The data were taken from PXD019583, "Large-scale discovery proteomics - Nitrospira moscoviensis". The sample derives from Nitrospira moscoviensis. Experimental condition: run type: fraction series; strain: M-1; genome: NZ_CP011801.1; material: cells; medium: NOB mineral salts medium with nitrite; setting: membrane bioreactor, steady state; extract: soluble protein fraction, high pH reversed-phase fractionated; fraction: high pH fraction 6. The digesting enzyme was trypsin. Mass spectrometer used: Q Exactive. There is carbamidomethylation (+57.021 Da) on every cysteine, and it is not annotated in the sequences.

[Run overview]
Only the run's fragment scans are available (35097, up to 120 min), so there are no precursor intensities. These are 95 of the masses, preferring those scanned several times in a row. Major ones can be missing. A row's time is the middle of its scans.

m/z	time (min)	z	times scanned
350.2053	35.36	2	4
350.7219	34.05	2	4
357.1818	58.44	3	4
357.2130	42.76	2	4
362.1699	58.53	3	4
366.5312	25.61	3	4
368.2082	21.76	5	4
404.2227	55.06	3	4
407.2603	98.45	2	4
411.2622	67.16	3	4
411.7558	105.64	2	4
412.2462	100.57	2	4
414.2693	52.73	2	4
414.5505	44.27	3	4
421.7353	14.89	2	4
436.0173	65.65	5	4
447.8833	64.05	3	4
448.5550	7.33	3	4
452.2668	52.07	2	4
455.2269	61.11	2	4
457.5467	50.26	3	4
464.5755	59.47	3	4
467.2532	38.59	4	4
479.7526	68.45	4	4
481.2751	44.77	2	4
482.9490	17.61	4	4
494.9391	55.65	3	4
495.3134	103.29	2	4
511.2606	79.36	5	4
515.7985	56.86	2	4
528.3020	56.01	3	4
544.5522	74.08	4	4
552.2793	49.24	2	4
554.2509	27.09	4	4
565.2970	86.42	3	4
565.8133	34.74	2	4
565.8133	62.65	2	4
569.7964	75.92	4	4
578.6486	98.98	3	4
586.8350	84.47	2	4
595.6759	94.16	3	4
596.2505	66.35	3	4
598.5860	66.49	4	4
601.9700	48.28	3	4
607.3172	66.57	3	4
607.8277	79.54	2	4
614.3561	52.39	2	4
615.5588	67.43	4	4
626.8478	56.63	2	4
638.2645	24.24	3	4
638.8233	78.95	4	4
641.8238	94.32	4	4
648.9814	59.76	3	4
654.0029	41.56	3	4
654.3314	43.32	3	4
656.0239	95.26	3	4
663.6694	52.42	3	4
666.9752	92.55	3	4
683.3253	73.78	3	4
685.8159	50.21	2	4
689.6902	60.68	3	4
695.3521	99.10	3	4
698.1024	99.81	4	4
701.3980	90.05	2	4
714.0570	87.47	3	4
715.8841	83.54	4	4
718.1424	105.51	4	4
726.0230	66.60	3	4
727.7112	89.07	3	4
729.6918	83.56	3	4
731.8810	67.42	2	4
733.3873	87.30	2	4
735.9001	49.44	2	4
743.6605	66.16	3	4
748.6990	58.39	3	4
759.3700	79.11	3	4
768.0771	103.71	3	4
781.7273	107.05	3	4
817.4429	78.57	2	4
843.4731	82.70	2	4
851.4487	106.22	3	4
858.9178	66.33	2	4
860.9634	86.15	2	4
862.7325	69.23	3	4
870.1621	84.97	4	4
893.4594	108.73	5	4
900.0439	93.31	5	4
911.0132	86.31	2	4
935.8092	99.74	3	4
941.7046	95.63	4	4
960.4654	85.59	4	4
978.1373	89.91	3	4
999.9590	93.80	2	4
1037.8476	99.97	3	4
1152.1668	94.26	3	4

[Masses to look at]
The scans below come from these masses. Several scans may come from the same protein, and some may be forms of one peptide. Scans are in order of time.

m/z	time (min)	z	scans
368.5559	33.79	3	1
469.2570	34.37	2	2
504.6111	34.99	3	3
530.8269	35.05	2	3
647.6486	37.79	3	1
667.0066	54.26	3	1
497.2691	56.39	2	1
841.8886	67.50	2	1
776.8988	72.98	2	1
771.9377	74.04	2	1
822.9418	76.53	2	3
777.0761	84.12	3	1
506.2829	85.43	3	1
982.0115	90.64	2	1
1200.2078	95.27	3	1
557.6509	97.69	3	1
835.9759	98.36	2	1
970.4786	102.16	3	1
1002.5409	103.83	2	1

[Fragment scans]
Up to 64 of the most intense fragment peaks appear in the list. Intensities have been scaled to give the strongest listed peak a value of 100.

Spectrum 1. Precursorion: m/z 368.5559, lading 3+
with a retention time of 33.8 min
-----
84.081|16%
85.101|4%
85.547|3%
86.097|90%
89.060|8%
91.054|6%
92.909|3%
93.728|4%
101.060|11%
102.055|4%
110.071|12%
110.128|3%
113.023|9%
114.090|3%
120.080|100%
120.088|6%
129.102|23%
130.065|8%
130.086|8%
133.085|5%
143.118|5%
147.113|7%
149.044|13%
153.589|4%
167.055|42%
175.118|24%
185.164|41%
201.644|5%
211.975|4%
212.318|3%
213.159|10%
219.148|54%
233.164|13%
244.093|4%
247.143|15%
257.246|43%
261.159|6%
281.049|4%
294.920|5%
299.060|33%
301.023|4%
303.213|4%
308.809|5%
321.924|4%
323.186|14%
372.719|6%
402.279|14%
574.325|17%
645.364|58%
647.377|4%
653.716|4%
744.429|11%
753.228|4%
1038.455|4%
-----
Shortlist:
1) VLFVAGDVKR, probability 99%
From: Glycosyl transferase family 1 domain-containing protein (NITMOv2_3507, A0A0K2GGE1)
Fragment annotation:
84.08 imm. K-NH3
86.10 imm. L/I
120.08 imm. F
175.12 y1
185.16 a2
201.64 y3(2+)
213.16 b2
219.15 int. FV-CO
233.16 int. LF-CO
244.09 int. AGD
247.14 int. FV
261.16 int. LF
303.21 y2
323.19 y6(2+)
372.72 y7(2+)
402.28 y3
574.33 y5
645.36 y6
744.43 y7

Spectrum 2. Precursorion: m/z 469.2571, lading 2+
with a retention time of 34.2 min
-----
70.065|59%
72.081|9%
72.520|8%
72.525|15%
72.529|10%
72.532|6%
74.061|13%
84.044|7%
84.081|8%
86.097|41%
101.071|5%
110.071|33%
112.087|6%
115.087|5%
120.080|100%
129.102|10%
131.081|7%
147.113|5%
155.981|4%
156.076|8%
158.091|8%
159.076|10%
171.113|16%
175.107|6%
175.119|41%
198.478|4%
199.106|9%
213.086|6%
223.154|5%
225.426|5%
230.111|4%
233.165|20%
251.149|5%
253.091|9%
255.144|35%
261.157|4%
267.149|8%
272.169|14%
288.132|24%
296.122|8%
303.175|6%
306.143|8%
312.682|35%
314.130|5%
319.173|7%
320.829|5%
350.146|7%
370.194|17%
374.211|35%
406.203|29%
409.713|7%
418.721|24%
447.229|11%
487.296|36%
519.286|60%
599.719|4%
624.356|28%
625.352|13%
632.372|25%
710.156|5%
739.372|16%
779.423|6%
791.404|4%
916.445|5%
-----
Shortlist:
1) ASFIISGSR, probability 99%
From: Uncharacterized protein (NITMOv2_3952, A0A0K2GI95)
Fragment annotation:
86.10 imm. L/I
112.09 imm. R-NH3
120.08 imm. F
131.08 a2
158.09 y1-NH3
159.08 b2
175.12 y1
288.13 b3-H2O
306.14 b3
319.17 y3
406.20 y4
519.29 y5
632.37 y6

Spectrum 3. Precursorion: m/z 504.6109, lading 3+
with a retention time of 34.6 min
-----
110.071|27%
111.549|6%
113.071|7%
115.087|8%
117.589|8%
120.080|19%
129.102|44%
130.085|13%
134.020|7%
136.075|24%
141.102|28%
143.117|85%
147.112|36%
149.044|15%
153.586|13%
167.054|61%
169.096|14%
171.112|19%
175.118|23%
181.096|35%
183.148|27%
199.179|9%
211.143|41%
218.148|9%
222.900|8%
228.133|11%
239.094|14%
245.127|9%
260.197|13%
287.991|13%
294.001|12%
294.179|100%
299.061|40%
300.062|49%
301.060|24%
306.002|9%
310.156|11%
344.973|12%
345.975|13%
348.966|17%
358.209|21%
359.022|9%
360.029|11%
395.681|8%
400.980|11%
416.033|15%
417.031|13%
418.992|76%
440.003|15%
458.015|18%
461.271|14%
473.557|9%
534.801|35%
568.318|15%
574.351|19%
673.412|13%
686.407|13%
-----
Shortlist: no peptide assigned

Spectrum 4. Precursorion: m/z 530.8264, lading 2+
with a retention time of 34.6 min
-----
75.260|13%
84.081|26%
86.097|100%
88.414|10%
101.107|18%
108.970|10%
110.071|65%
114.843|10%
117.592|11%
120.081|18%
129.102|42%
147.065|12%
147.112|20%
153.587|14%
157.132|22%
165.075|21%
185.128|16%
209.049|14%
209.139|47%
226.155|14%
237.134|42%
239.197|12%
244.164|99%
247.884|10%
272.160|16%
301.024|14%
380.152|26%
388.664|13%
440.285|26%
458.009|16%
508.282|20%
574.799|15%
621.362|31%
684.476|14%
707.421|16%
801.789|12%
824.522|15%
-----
Shortlist:
1) HVSALIPVPK, probability 99%
From: Putative Histidine kinase family (NITMOv2_2701, A0A0K2GER9)
Fragment annotation:
84.08 imm. K-NH3
86.10 imm. L/I
101.11 imm. K
110.07 imm. H
129.10 y1-H2O
147.11 y1
157.13 int. AL-CO
185.13 int. AL
209.14 a2
226.16 y2-H2O
237.13 b2
244.16 y2
272.16 int. SAL
440.29 y4
508.28 b5
621.36 b6
824.52 y8

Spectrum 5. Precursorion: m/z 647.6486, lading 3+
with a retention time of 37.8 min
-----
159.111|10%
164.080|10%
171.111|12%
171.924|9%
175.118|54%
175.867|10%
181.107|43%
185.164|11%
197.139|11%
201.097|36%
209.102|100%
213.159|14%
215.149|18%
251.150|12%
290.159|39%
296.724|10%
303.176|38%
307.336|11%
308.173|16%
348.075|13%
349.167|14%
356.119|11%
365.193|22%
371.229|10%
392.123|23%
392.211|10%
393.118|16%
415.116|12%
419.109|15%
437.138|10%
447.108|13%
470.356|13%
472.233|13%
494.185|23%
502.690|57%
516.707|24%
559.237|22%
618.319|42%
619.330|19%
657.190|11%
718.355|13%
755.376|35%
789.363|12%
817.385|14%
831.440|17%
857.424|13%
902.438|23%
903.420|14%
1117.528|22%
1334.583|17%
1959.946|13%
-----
Shortlist:
1) HAVISVGCSQFHSVEQR, probability 99%
From: Putative Transcriptional regulator, Crp/Fnr family (NITMOv2_3278, A0A0K2GFE2)
Fragment annotation:
171.11 int. AV
175.12 y1
181.11 a2
185.16 int. VI-CO
209.10 b2
213.16 int. VI
290.16 b3-H2O
303.18 y2
308.17 b3
371.23 int. AVIS
618.32 y5
755.38 y6
817.39 y14(2+)
902.44 y7
1117.53 y9
1334.58 y11

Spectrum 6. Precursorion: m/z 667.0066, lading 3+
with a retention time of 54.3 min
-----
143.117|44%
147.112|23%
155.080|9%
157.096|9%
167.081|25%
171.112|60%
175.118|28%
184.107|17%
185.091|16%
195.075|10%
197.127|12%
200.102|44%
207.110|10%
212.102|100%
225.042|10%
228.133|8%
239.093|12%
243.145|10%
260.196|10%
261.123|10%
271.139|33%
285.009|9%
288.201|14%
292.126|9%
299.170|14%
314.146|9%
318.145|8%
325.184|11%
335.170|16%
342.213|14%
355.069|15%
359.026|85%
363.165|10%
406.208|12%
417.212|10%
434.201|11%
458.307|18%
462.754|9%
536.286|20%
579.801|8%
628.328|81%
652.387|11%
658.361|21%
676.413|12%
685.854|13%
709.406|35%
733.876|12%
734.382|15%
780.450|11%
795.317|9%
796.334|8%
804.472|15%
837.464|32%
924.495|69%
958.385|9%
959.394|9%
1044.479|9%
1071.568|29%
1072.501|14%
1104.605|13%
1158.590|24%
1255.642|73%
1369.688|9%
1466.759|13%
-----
Shortlist:
1) VAAGAYPNPSFSGAGGHGILR, probability 99%
From: Putative Heavy metal efflux system, outer membrane lipoprotein (NITMOv2_2614, A0A0K2GEK0)
Fragment annotation:
143.12 a2
157.10 int. PS-CO
167.08 int. PS-H2O
171.11 b2
175.12 y1
184.11 int. PN-CO
185.09 int. PS
200.10 int. AAG
212.10 int. PN
261.12 int. YP
271.14 int. AAGA
288.20 y2
292.13 int. GAY
299.17 b4
363.17 int. AGAY
458.31 y4
462.75 y10(2+)
536.29 y11(2+)
579.80 y12(2+)
628.33 y13(2+)
652.39 y6
709.41 y7
733.88 y15(2+)
734.38 y15(2+) 13C
780.45 y8
837.46 y9
924.50 y10
1071.57 y11
1158.59 y12
1255.64 y13
1369.69 y14

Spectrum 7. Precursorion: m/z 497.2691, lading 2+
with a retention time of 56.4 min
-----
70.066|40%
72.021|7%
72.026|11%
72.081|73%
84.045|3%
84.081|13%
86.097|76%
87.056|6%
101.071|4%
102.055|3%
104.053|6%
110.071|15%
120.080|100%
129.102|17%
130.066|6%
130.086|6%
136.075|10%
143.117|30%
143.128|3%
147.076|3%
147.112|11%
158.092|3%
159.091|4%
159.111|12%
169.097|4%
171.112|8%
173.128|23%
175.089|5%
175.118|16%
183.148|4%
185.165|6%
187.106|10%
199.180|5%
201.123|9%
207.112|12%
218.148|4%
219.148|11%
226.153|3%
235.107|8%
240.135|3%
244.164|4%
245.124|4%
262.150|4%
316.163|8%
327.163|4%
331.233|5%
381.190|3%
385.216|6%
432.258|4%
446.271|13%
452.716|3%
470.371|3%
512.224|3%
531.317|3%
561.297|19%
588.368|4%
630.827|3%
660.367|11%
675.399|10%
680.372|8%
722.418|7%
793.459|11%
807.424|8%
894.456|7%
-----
Shortlist:
1) VSFVDALSR, probability 99%
From: 3-hydroxymethyl-3-methylglutaryl-CoA lyase, cytoplasmic (Hmgcll, A0A0K2G6L9)
Fragment annotation:
72.08 imm. V
86.10 imm. L/I
120.08 imm. F
158.09 y1-NH3
159.11 a2
169.10 b2-H2O
173.13 int. LS-CO
175.12 y1
187.11 b2
201.12 int. LS
207.11 int. SF-CO
235.11 int. SF
245.12 y2-NH3
262.15 y2
316.16 b3-H2O
446.27 y4
561.30 y5
660.37 y6
807.42 y7
894.46 y8

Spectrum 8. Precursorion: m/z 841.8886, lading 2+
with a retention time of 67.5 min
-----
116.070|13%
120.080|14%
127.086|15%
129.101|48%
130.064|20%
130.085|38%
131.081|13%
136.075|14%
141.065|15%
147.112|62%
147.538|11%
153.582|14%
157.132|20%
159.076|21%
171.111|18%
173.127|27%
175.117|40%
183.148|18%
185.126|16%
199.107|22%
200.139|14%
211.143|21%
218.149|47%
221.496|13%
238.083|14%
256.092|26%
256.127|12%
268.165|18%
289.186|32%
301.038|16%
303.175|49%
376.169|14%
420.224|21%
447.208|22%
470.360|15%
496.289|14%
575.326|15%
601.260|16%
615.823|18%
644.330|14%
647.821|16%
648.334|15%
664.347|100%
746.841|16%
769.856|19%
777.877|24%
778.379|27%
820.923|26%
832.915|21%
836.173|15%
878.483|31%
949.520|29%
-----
Shortlist:
1) GTDDPTM(+15.99)ATLPFMAAK, probability 99%
From: Uncharacterized protein (NITMOv2_3952, A0A0K2GI95)
Fragment annotation:
120.08 imm. F
129.10 y1-H2O
130.09 y1-NH3
131.08 a2
141.07 b2-H2O
147.11 y1
159.08 b2
200.14 y2-H2O
218.15 y2
256.09 b3-H2O
289.19 y3
376.17 int. PFM
420.22 y4
647.82 y12(2+)
664.35 y6
878.48 y8
949.52 y9

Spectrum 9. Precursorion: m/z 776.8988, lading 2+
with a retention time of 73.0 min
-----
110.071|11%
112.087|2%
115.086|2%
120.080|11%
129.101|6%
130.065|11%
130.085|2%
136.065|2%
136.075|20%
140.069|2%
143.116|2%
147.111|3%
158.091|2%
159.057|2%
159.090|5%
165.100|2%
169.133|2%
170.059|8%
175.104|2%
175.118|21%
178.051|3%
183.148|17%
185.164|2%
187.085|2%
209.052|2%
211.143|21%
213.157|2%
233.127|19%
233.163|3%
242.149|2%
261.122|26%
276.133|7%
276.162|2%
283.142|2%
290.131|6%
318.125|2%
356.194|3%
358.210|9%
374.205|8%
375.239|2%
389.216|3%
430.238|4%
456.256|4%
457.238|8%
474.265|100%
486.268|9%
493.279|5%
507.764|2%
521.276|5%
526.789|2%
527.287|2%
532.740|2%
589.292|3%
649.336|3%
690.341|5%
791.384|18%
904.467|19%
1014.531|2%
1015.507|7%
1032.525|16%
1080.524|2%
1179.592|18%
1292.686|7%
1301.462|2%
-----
Shortlist:
1) YPLFQLTTDPTTR, probability 99%
From: Band 7 domain-containing protein (NITMOv2_1147, A0A0K2G9F0)
Fragment annotation:
112.09 imm. R-NH3
120.08 imm. F
136.08 imm. Y
158.09 y1-NH3
175.12 y1
183.15 int. PL-CO
211.14 int. PL
233.13 a2
242.15 int. QL
261.12 b2
276.13 int. FQ
276.16 y2
318.13 int. TTD
356.19 b3-H2O
358.21 int. PLF
374.21 b3
389.22 int. LFQ
456.26 y4-H2O
457.24 y4-NH3
474.27 y4
486.27 int. PLFQ
493.28 a4
507.76 y9-H2O(2+)
521.28 b4
589.29 y5
649.34 b5
690.34 y6
791.38 y7
904.47 y8
1015.51 y9-NH3
1032.53 y9
1179.59 y10
1292.69 y11

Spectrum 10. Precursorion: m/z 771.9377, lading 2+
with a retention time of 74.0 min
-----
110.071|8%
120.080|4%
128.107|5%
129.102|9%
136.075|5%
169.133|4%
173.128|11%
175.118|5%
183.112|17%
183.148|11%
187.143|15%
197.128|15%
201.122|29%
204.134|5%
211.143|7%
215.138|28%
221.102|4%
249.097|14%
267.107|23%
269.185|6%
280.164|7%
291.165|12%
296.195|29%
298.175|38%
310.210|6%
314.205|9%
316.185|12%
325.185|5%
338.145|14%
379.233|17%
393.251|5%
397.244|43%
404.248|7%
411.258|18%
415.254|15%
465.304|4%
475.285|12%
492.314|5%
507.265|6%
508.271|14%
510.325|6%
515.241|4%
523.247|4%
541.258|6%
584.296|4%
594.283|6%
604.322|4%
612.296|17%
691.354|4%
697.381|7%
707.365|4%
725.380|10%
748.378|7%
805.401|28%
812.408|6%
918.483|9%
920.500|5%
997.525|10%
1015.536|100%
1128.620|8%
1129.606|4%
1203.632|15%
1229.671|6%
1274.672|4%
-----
Shortlist:
1) VTLTLPLGGSEALSGK, probability 99%
From: Putative Histidine kinase family (NITMOv2_2701, A0A0K2GER9)
Fragment annotation:
129.10 y1-H2O
173.13 a2
183.11 b2-H2O
183.15 int. LP-CO
187.14 int. TL-CO
197.13 int. TL-H2O
201.12 b2
204.13 y2
211.14 int. LP
215.14 int. TL
291.17 y3
296.20 b3-H2O
298.18 int. TLT-H2O
314.21 b3
316.19 int. TLT
325.19 int. PLGG
397.24 b4-H2O
404.25 y4
415.25 b4
475.29 y5
508.27 y11(2+)
510.33 b5-H2O
541.26 int. PLGGSE
604.32 y6
691.35 y7
748.38 y8
805.40 y9
918.48 y10
997.53 y11-H2O
1015.54 y11
1128.62 y12
1229.67 y13

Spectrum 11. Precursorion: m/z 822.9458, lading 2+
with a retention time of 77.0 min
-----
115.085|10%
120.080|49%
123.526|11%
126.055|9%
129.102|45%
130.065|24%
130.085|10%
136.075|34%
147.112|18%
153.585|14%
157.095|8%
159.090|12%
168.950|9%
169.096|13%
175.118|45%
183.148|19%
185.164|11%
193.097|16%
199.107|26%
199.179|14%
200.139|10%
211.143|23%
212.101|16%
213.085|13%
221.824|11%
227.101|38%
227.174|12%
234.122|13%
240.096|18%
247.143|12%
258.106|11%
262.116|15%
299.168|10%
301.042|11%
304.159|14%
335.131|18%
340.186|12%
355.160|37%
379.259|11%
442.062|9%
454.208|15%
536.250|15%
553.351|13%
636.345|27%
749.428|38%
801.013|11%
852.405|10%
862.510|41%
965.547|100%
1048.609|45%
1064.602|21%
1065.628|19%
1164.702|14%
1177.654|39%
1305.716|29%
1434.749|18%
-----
Shortlist:
1) LPEQESVLLFQSVR, probability 99%
From: Putative Histidine kinase family (NITMOv2_2701, A0A0K2GER9)
Fragment annotation:
120.08 imm. F
175.12 y1
183.15 a2
211.14 b2
340.19 b3
355.16 int. PEQ
636.35 y5
749.43 y6
862.51 y7
1048.61 y9
1177.65 y10
1305.72 y11
1434.75 y12

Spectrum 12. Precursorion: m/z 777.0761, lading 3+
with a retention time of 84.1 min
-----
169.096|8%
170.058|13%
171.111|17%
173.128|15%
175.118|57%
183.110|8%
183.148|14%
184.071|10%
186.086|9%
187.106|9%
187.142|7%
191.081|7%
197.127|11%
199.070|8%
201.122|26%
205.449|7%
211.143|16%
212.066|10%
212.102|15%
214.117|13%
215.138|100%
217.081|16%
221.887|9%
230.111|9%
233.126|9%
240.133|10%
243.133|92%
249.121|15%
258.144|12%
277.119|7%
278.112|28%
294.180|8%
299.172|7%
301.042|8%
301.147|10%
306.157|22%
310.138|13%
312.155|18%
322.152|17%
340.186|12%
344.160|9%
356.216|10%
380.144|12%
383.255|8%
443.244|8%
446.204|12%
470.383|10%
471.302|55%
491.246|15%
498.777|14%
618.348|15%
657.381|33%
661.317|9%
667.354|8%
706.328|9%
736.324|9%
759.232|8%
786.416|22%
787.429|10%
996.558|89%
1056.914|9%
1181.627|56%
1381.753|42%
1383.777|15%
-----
Shortlist:
1) LELSEYNVSIGQPLEWPAKR, probability 99%
From: Putative Heavy metal efflux system, outer membrane lipoprotein (NITMOv2_2614, A0A0K2GEK0)
Fragment annotation:
169.10 int. PA
171.11 int. IG
173.13 int. LS-CO
175.12 y1
183.11 int. LS-H2O
183.15 int. PL-CO
186.09 int. GQ
187.11 int. VS
199.07 int. SE-H2O
201.12 int. LS
211.14 int. PL
214.12 int. NV
215.14 a2
217.08 int. SE
240.13 int. SIG-H2O
243.13 b2
258.14 int. SIG
278.11 int. YN
299.17 int. IGQ
301.15 int. NVS
340.19 int. PLE
356.22 b3
380.14 int. SEY
443.24 b4
471.30 y4
498.78 y8(2+)
657.38 y5
786.42 y6
996.56 y8
1181.63 y10
1381.75 y12

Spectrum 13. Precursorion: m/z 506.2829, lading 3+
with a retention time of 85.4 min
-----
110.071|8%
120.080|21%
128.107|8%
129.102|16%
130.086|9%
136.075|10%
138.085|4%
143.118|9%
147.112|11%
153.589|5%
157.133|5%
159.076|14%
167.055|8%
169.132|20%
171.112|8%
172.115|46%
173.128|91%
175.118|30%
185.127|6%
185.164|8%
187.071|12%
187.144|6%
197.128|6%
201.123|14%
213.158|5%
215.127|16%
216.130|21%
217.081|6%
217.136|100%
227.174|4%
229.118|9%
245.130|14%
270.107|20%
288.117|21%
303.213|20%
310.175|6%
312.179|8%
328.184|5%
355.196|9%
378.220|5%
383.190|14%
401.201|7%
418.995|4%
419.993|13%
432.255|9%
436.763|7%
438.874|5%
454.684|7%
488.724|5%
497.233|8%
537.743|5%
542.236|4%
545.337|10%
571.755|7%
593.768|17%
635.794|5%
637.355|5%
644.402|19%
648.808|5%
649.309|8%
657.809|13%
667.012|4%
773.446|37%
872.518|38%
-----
Shortlist:
1) MIADTIVEVLEKR, probability 99%
From: Glycosyl transferase family 1 domain-containing protein (NITMOv2_3507, A0A0K2GGE1)
Fragment annotation:
175.12 y1
217.14 a2
245.13 b2
270.11 int. ADT-H2O
288.12 int. ADT
303.21 y2
310.18 int. VEV-H2O
328.18 int. VEV
378.22 y6-H2O(2+)
401.20 int. IADT
432.26 y3
436.76 y7(2+)
545.34 y4
644.40 y5
773.45 y6
872.52 y7

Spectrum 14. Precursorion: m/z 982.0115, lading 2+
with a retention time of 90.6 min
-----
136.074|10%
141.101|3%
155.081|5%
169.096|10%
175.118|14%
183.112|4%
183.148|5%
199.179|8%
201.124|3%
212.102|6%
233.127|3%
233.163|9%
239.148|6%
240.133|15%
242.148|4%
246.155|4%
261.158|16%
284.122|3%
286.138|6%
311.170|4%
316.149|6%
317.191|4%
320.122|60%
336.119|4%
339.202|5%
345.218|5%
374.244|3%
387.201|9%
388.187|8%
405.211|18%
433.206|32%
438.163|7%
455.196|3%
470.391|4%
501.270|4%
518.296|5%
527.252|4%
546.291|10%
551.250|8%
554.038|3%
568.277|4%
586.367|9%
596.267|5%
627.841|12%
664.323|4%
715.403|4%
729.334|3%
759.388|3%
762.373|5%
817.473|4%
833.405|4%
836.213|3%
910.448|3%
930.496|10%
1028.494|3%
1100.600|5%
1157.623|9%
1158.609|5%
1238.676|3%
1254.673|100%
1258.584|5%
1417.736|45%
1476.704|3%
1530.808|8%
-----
Shortlist:
1) GDFLIYPGGLNTEQLVAR, probability 99%
From: Putative Heavy metal efflux system, outer membrane lipoprotein (NITMOv2_2614, A0A0K2GEK0)
Fragment annotation:
136.07 imm. Y
155.08 int. PG
175.12 y1
212.10 int. PGG
233.16 int. FL-CO
242.15 int. QL
246.16 y2
261.16 int. FL
320.12 b3
374.24 int. FLI
405.21 a4
433.21 b4
518.30 a5
546.29 b5
586.37 y5
627.84 y12(2+)
715.40 y6
930.50 y8
1100.60 y10
1157.62 y11
1254.67 y12
1417.74 y13
1530.81 y14

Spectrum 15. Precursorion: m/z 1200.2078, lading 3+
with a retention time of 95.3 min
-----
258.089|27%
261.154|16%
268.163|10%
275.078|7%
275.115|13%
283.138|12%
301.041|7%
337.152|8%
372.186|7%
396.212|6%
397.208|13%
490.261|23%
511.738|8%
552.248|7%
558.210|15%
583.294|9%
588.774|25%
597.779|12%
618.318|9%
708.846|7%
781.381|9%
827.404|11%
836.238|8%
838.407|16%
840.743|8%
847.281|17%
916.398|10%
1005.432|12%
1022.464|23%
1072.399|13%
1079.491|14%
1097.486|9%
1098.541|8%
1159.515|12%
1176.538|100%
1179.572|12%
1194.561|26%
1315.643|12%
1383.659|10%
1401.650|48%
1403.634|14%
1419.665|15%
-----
Shortlist: unknown

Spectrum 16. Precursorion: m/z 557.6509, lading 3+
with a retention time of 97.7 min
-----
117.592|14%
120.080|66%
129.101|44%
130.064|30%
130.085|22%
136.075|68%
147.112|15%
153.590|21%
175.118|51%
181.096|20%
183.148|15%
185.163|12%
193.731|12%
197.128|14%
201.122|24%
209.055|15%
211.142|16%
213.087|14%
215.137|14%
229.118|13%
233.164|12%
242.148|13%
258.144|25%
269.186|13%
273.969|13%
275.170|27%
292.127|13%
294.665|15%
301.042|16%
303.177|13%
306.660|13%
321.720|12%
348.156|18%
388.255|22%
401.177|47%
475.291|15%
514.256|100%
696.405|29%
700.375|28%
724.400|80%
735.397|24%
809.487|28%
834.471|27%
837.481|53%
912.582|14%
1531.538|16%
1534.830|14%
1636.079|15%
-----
Shortlist:
1) REDIPLLVEAFLQK, probability 99%
From: Transcriptional regulatory protein ZraR (zraR, A0A0K2GHG5)
Fragment annotation:
120.08 imm. F
129.10 y1-H2O
130.09 y1-NH3
147.11 y1
183.15 int. IP-CO
201.12 int. DI-CO
211.14 int. IP
229.12 int. DI
242.15 int. LQ
258.14 y2-NH3
275.17 y2
348.16 int. EAF
388.26 y3
401.18 b3
514.26 b4
696.41 a6
724.40 b6
735.40 y6
809.49 a7
834.47 y7
837.48 b7

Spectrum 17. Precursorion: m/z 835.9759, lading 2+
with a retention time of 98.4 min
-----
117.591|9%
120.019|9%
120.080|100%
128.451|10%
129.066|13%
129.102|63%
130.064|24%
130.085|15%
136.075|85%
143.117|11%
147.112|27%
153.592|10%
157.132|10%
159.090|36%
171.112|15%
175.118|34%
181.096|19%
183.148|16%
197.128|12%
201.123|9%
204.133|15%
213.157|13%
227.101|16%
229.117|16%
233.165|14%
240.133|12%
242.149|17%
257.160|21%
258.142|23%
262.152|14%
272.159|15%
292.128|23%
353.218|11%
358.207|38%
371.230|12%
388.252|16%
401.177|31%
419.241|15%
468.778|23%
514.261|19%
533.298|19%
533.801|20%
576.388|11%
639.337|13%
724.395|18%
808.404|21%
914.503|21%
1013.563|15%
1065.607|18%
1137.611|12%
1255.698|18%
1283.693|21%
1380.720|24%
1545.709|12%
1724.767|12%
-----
Same neutral mass as scan 16, in a different charge state. Shared peaks include that scan's b3, b4, b6, y1 and y3.
Shortlist:
1) REDIPLLVEAFLQK, probability 99%
From: Transcriptional regulatory protein ZraR (zraR, A0A0K2GHG5)
Fragment annotation:
120.08 imm. F
129.10 y1-H2O
130.09 y1-NH3
147.11 y1
257.16 y2-H2O
258.14 y2-NH3
371.23 y3-NH3
388.25 y3
401.18 b3
419.24 b7(2+)
468.78 b8(2+)
514.26 b4
533.30 b9(2+)
533.80 b9(2+) 13C
724.40 b6
1065.61 b9
1255.70 a11
1283.69 b11

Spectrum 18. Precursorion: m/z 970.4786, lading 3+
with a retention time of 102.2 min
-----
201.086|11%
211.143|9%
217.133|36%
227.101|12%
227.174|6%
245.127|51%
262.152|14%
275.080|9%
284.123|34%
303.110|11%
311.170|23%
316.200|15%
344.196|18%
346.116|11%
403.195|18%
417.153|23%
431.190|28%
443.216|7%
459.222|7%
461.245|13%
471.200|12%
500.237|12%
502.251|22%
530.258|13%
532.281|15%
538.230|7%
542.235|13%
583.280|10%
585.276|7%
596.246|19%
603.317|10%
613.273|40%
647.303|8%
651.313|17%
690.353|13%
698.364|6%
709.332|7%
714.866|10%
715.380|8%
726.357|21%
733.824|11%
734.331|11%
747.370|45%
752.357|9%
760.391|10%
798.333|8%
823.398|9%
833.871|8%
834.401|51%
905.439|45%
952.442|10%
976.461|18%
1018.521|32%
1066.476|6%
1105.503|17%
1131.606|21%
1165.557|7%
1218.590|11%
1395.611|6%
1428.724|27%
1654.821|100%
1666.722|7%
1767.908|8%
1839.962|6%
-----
Shortlist:
1) DAPFVPVNCAAIPEPLLESELFGHMR, probability 99%
From: Transcriptional regulatory protein ZraR (zraR, A0A0K2GHG5)
Fragment annotation:
284.12 b3
303.11 int. CAA
311.17 int. PVN
344.20 int. PFV
346.12 int. NCA
403.20 a4
417.15 int. NCAA
431.19 b4
443.22 y3
471.20 int. PVNC
500.24 y4
530.26 b5
542.24 int. PVNCA
613.27 int. PVNCAA
647.30 y5
714.87 y12(2+)
760.39 y6
823.40 b8-NH3
976.46 y8
1105.50 y9
1218.59 y10
1428.72 y12
1654.82 y14
1767.91 y15

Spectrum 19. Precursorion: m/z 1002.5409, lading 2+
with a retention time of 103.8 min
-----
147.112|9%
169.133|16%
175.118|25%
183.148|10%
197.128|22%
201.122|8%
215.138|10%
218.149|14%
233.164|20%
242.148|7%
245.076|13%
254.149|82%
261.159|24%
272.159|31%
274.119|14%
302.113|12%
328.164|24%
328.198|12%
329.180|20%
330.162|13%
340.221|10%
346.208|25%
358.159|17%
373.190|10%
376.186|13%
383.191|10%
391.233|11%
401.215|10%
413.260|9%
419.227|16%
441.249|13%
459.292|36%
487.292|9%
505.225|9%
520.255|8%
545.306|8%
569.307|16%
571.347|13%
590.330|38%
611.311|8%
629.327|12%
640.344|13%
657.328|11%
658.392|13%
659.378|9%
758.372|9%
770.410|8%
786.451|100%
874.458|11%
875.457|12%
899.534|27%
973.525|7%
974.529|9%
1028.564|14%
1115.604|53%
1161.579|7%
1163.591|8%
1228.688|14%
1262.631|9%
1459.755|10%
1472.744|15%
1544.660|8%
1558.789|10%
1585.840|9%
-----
Shortlist:
1) GTLFLDEISELPVMLQAK, probability 90%
From: Transcriptional regulatory protein ZraR (zraR, A0A0K2GHG5)
Fragment annotation:
147.11 y1
169.13 int. PV-CO
197.13 int. PV
201.12 y2-NH3
215.14 int. TL
218.15 y2
233.16 int. LF-CO
242.15 int. LQ
245.08 int. DE
254.15 b3-H2O
261.16 int. LF
272.16 b3
328.16 int. PVM
328.20 y3-H2O
329.18 y3-NH3
330.16 int. EIS
346.21 y3
358.16 int. LDE
373.19 int. MLQ
376.19 int. FLD
391.23 a4
401.22 b4-H2O
419.23 b4
441.25 int. LPVM
459.29 y4
505.23 int. FLDE
569.31 int. PVMLQ
590.33 y5
629.33 b6-H2O
640.34 int. PVMLQA
758.37 b7-H2O
786.45 y7
899.53 y8
1028.56 y9
1115.60 y10
1228.69 y11
1472.74 y13
1585.84 y14

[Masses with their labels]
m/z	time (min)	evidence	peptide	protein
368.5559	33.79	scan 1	VLFVAGDVKR	Glycosyl transferase family 1 domain-containing protein (A0A0K2GGE1)
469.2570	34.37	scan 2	ASFIISGSR	Uncharacterized protein (A0A0K2GI95)
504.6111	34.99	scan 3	unknown	-
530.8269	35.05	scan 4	HVSALIPVPK	Putative Histidine kinase family (A0A0K2GER9)
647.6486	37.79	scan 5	HAVISVGCSQFHSVEQR	Putative Transcriptional regulator, Crp/Fnr family (A0A0K2GFE2)
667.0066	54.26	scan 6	VAAGAYPNPSFSGAGGHGILR	Putative Heavy metal efflux system, outer membrane lipoprotein (A0A0K2GEK0)
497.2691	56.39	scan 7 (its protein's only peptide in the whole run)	VSFVDALSR	Hmgcll (rests on one peptide)
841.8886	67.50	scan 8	GTDDPTM(+15.99)ATLPFMAAK	Uncharacterized protein (A0A0K2GI95)
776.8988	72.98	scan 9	YPLFQLTTDPTTR	Band 7 domain-containing protein (A0A0K2G9F0)
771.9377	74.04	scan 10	VTLTLPLGGSEALSGK	Putative Histidine kinase family (A0A0K2GER9)
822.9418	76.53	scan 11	LPEQESVLLFQSVR	Putative Histidine kinase family (A0A0K2GER9)
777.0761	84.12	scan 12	LELSEYNVSIGQPLEWPAKR	Putative Heavy metal efflux system, outer membrane lipoprotein (A0A0K2GEK0)
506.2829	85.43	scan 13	MIADTIVEVLEKR	Glycosyl transferase family 1 domain-containing protein (A0A0K2GGE1)
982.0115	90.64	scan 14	GDFLIYPGGLNTEQLVAR	Putative Heavy metal efflux system, outer membrane lipoprotein (A0A0K2GEK0)
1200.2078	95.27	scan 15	unknown	-
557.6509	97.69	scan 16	REDIPLLVEAFLQK	zraR
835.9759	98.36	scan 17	REDIPLLVEAFLQK	zraR
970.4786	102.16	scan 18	DAPFVPVNCAAIPEPLLESELFGHMR	zraR
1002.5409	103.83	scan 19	GTLFLDEISELPVMLQAK	zraR

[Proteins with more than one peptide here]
- Scans 1 and 13: 2 peptides of Glycosyl transferase family 1 domain-containing protein (NITMOv2_3507, A0A0K2GGE1). These scans cover residues 3-12 and 300-312 of its 359 residues.
- Scans 2 and 8: 2 peptides of Uncharacterized protein (NITMOv2_3952, A0A0K2GI95). These scans cover residues 2-26 of its 119 residues.
- Scans 4, 10 and 11: 3 peptides of Putative Histidine kinase family (NITMOv2_2701, A0A0K2GER9). These scans cover residues 178-187, 396-409 and 490-505 of its 685 residues.
- Scans 6, 12 and 14: 3 peptides of Putative Heavy metal efflux system, outer membrane lipoprotein (NITMOv2_2614, A0A0K2GEK0). These scans cover residues 63-83, 98-117 and 235-252 of its 425 residues.
- Scans 16, 17, 18 and 19: 3 peptides of Transcriptional regulatory protein ZraR (zraR, A0A0K2GHG5). These scans cover residues 197-222, 242-259 and 323-336 of its 459 residues.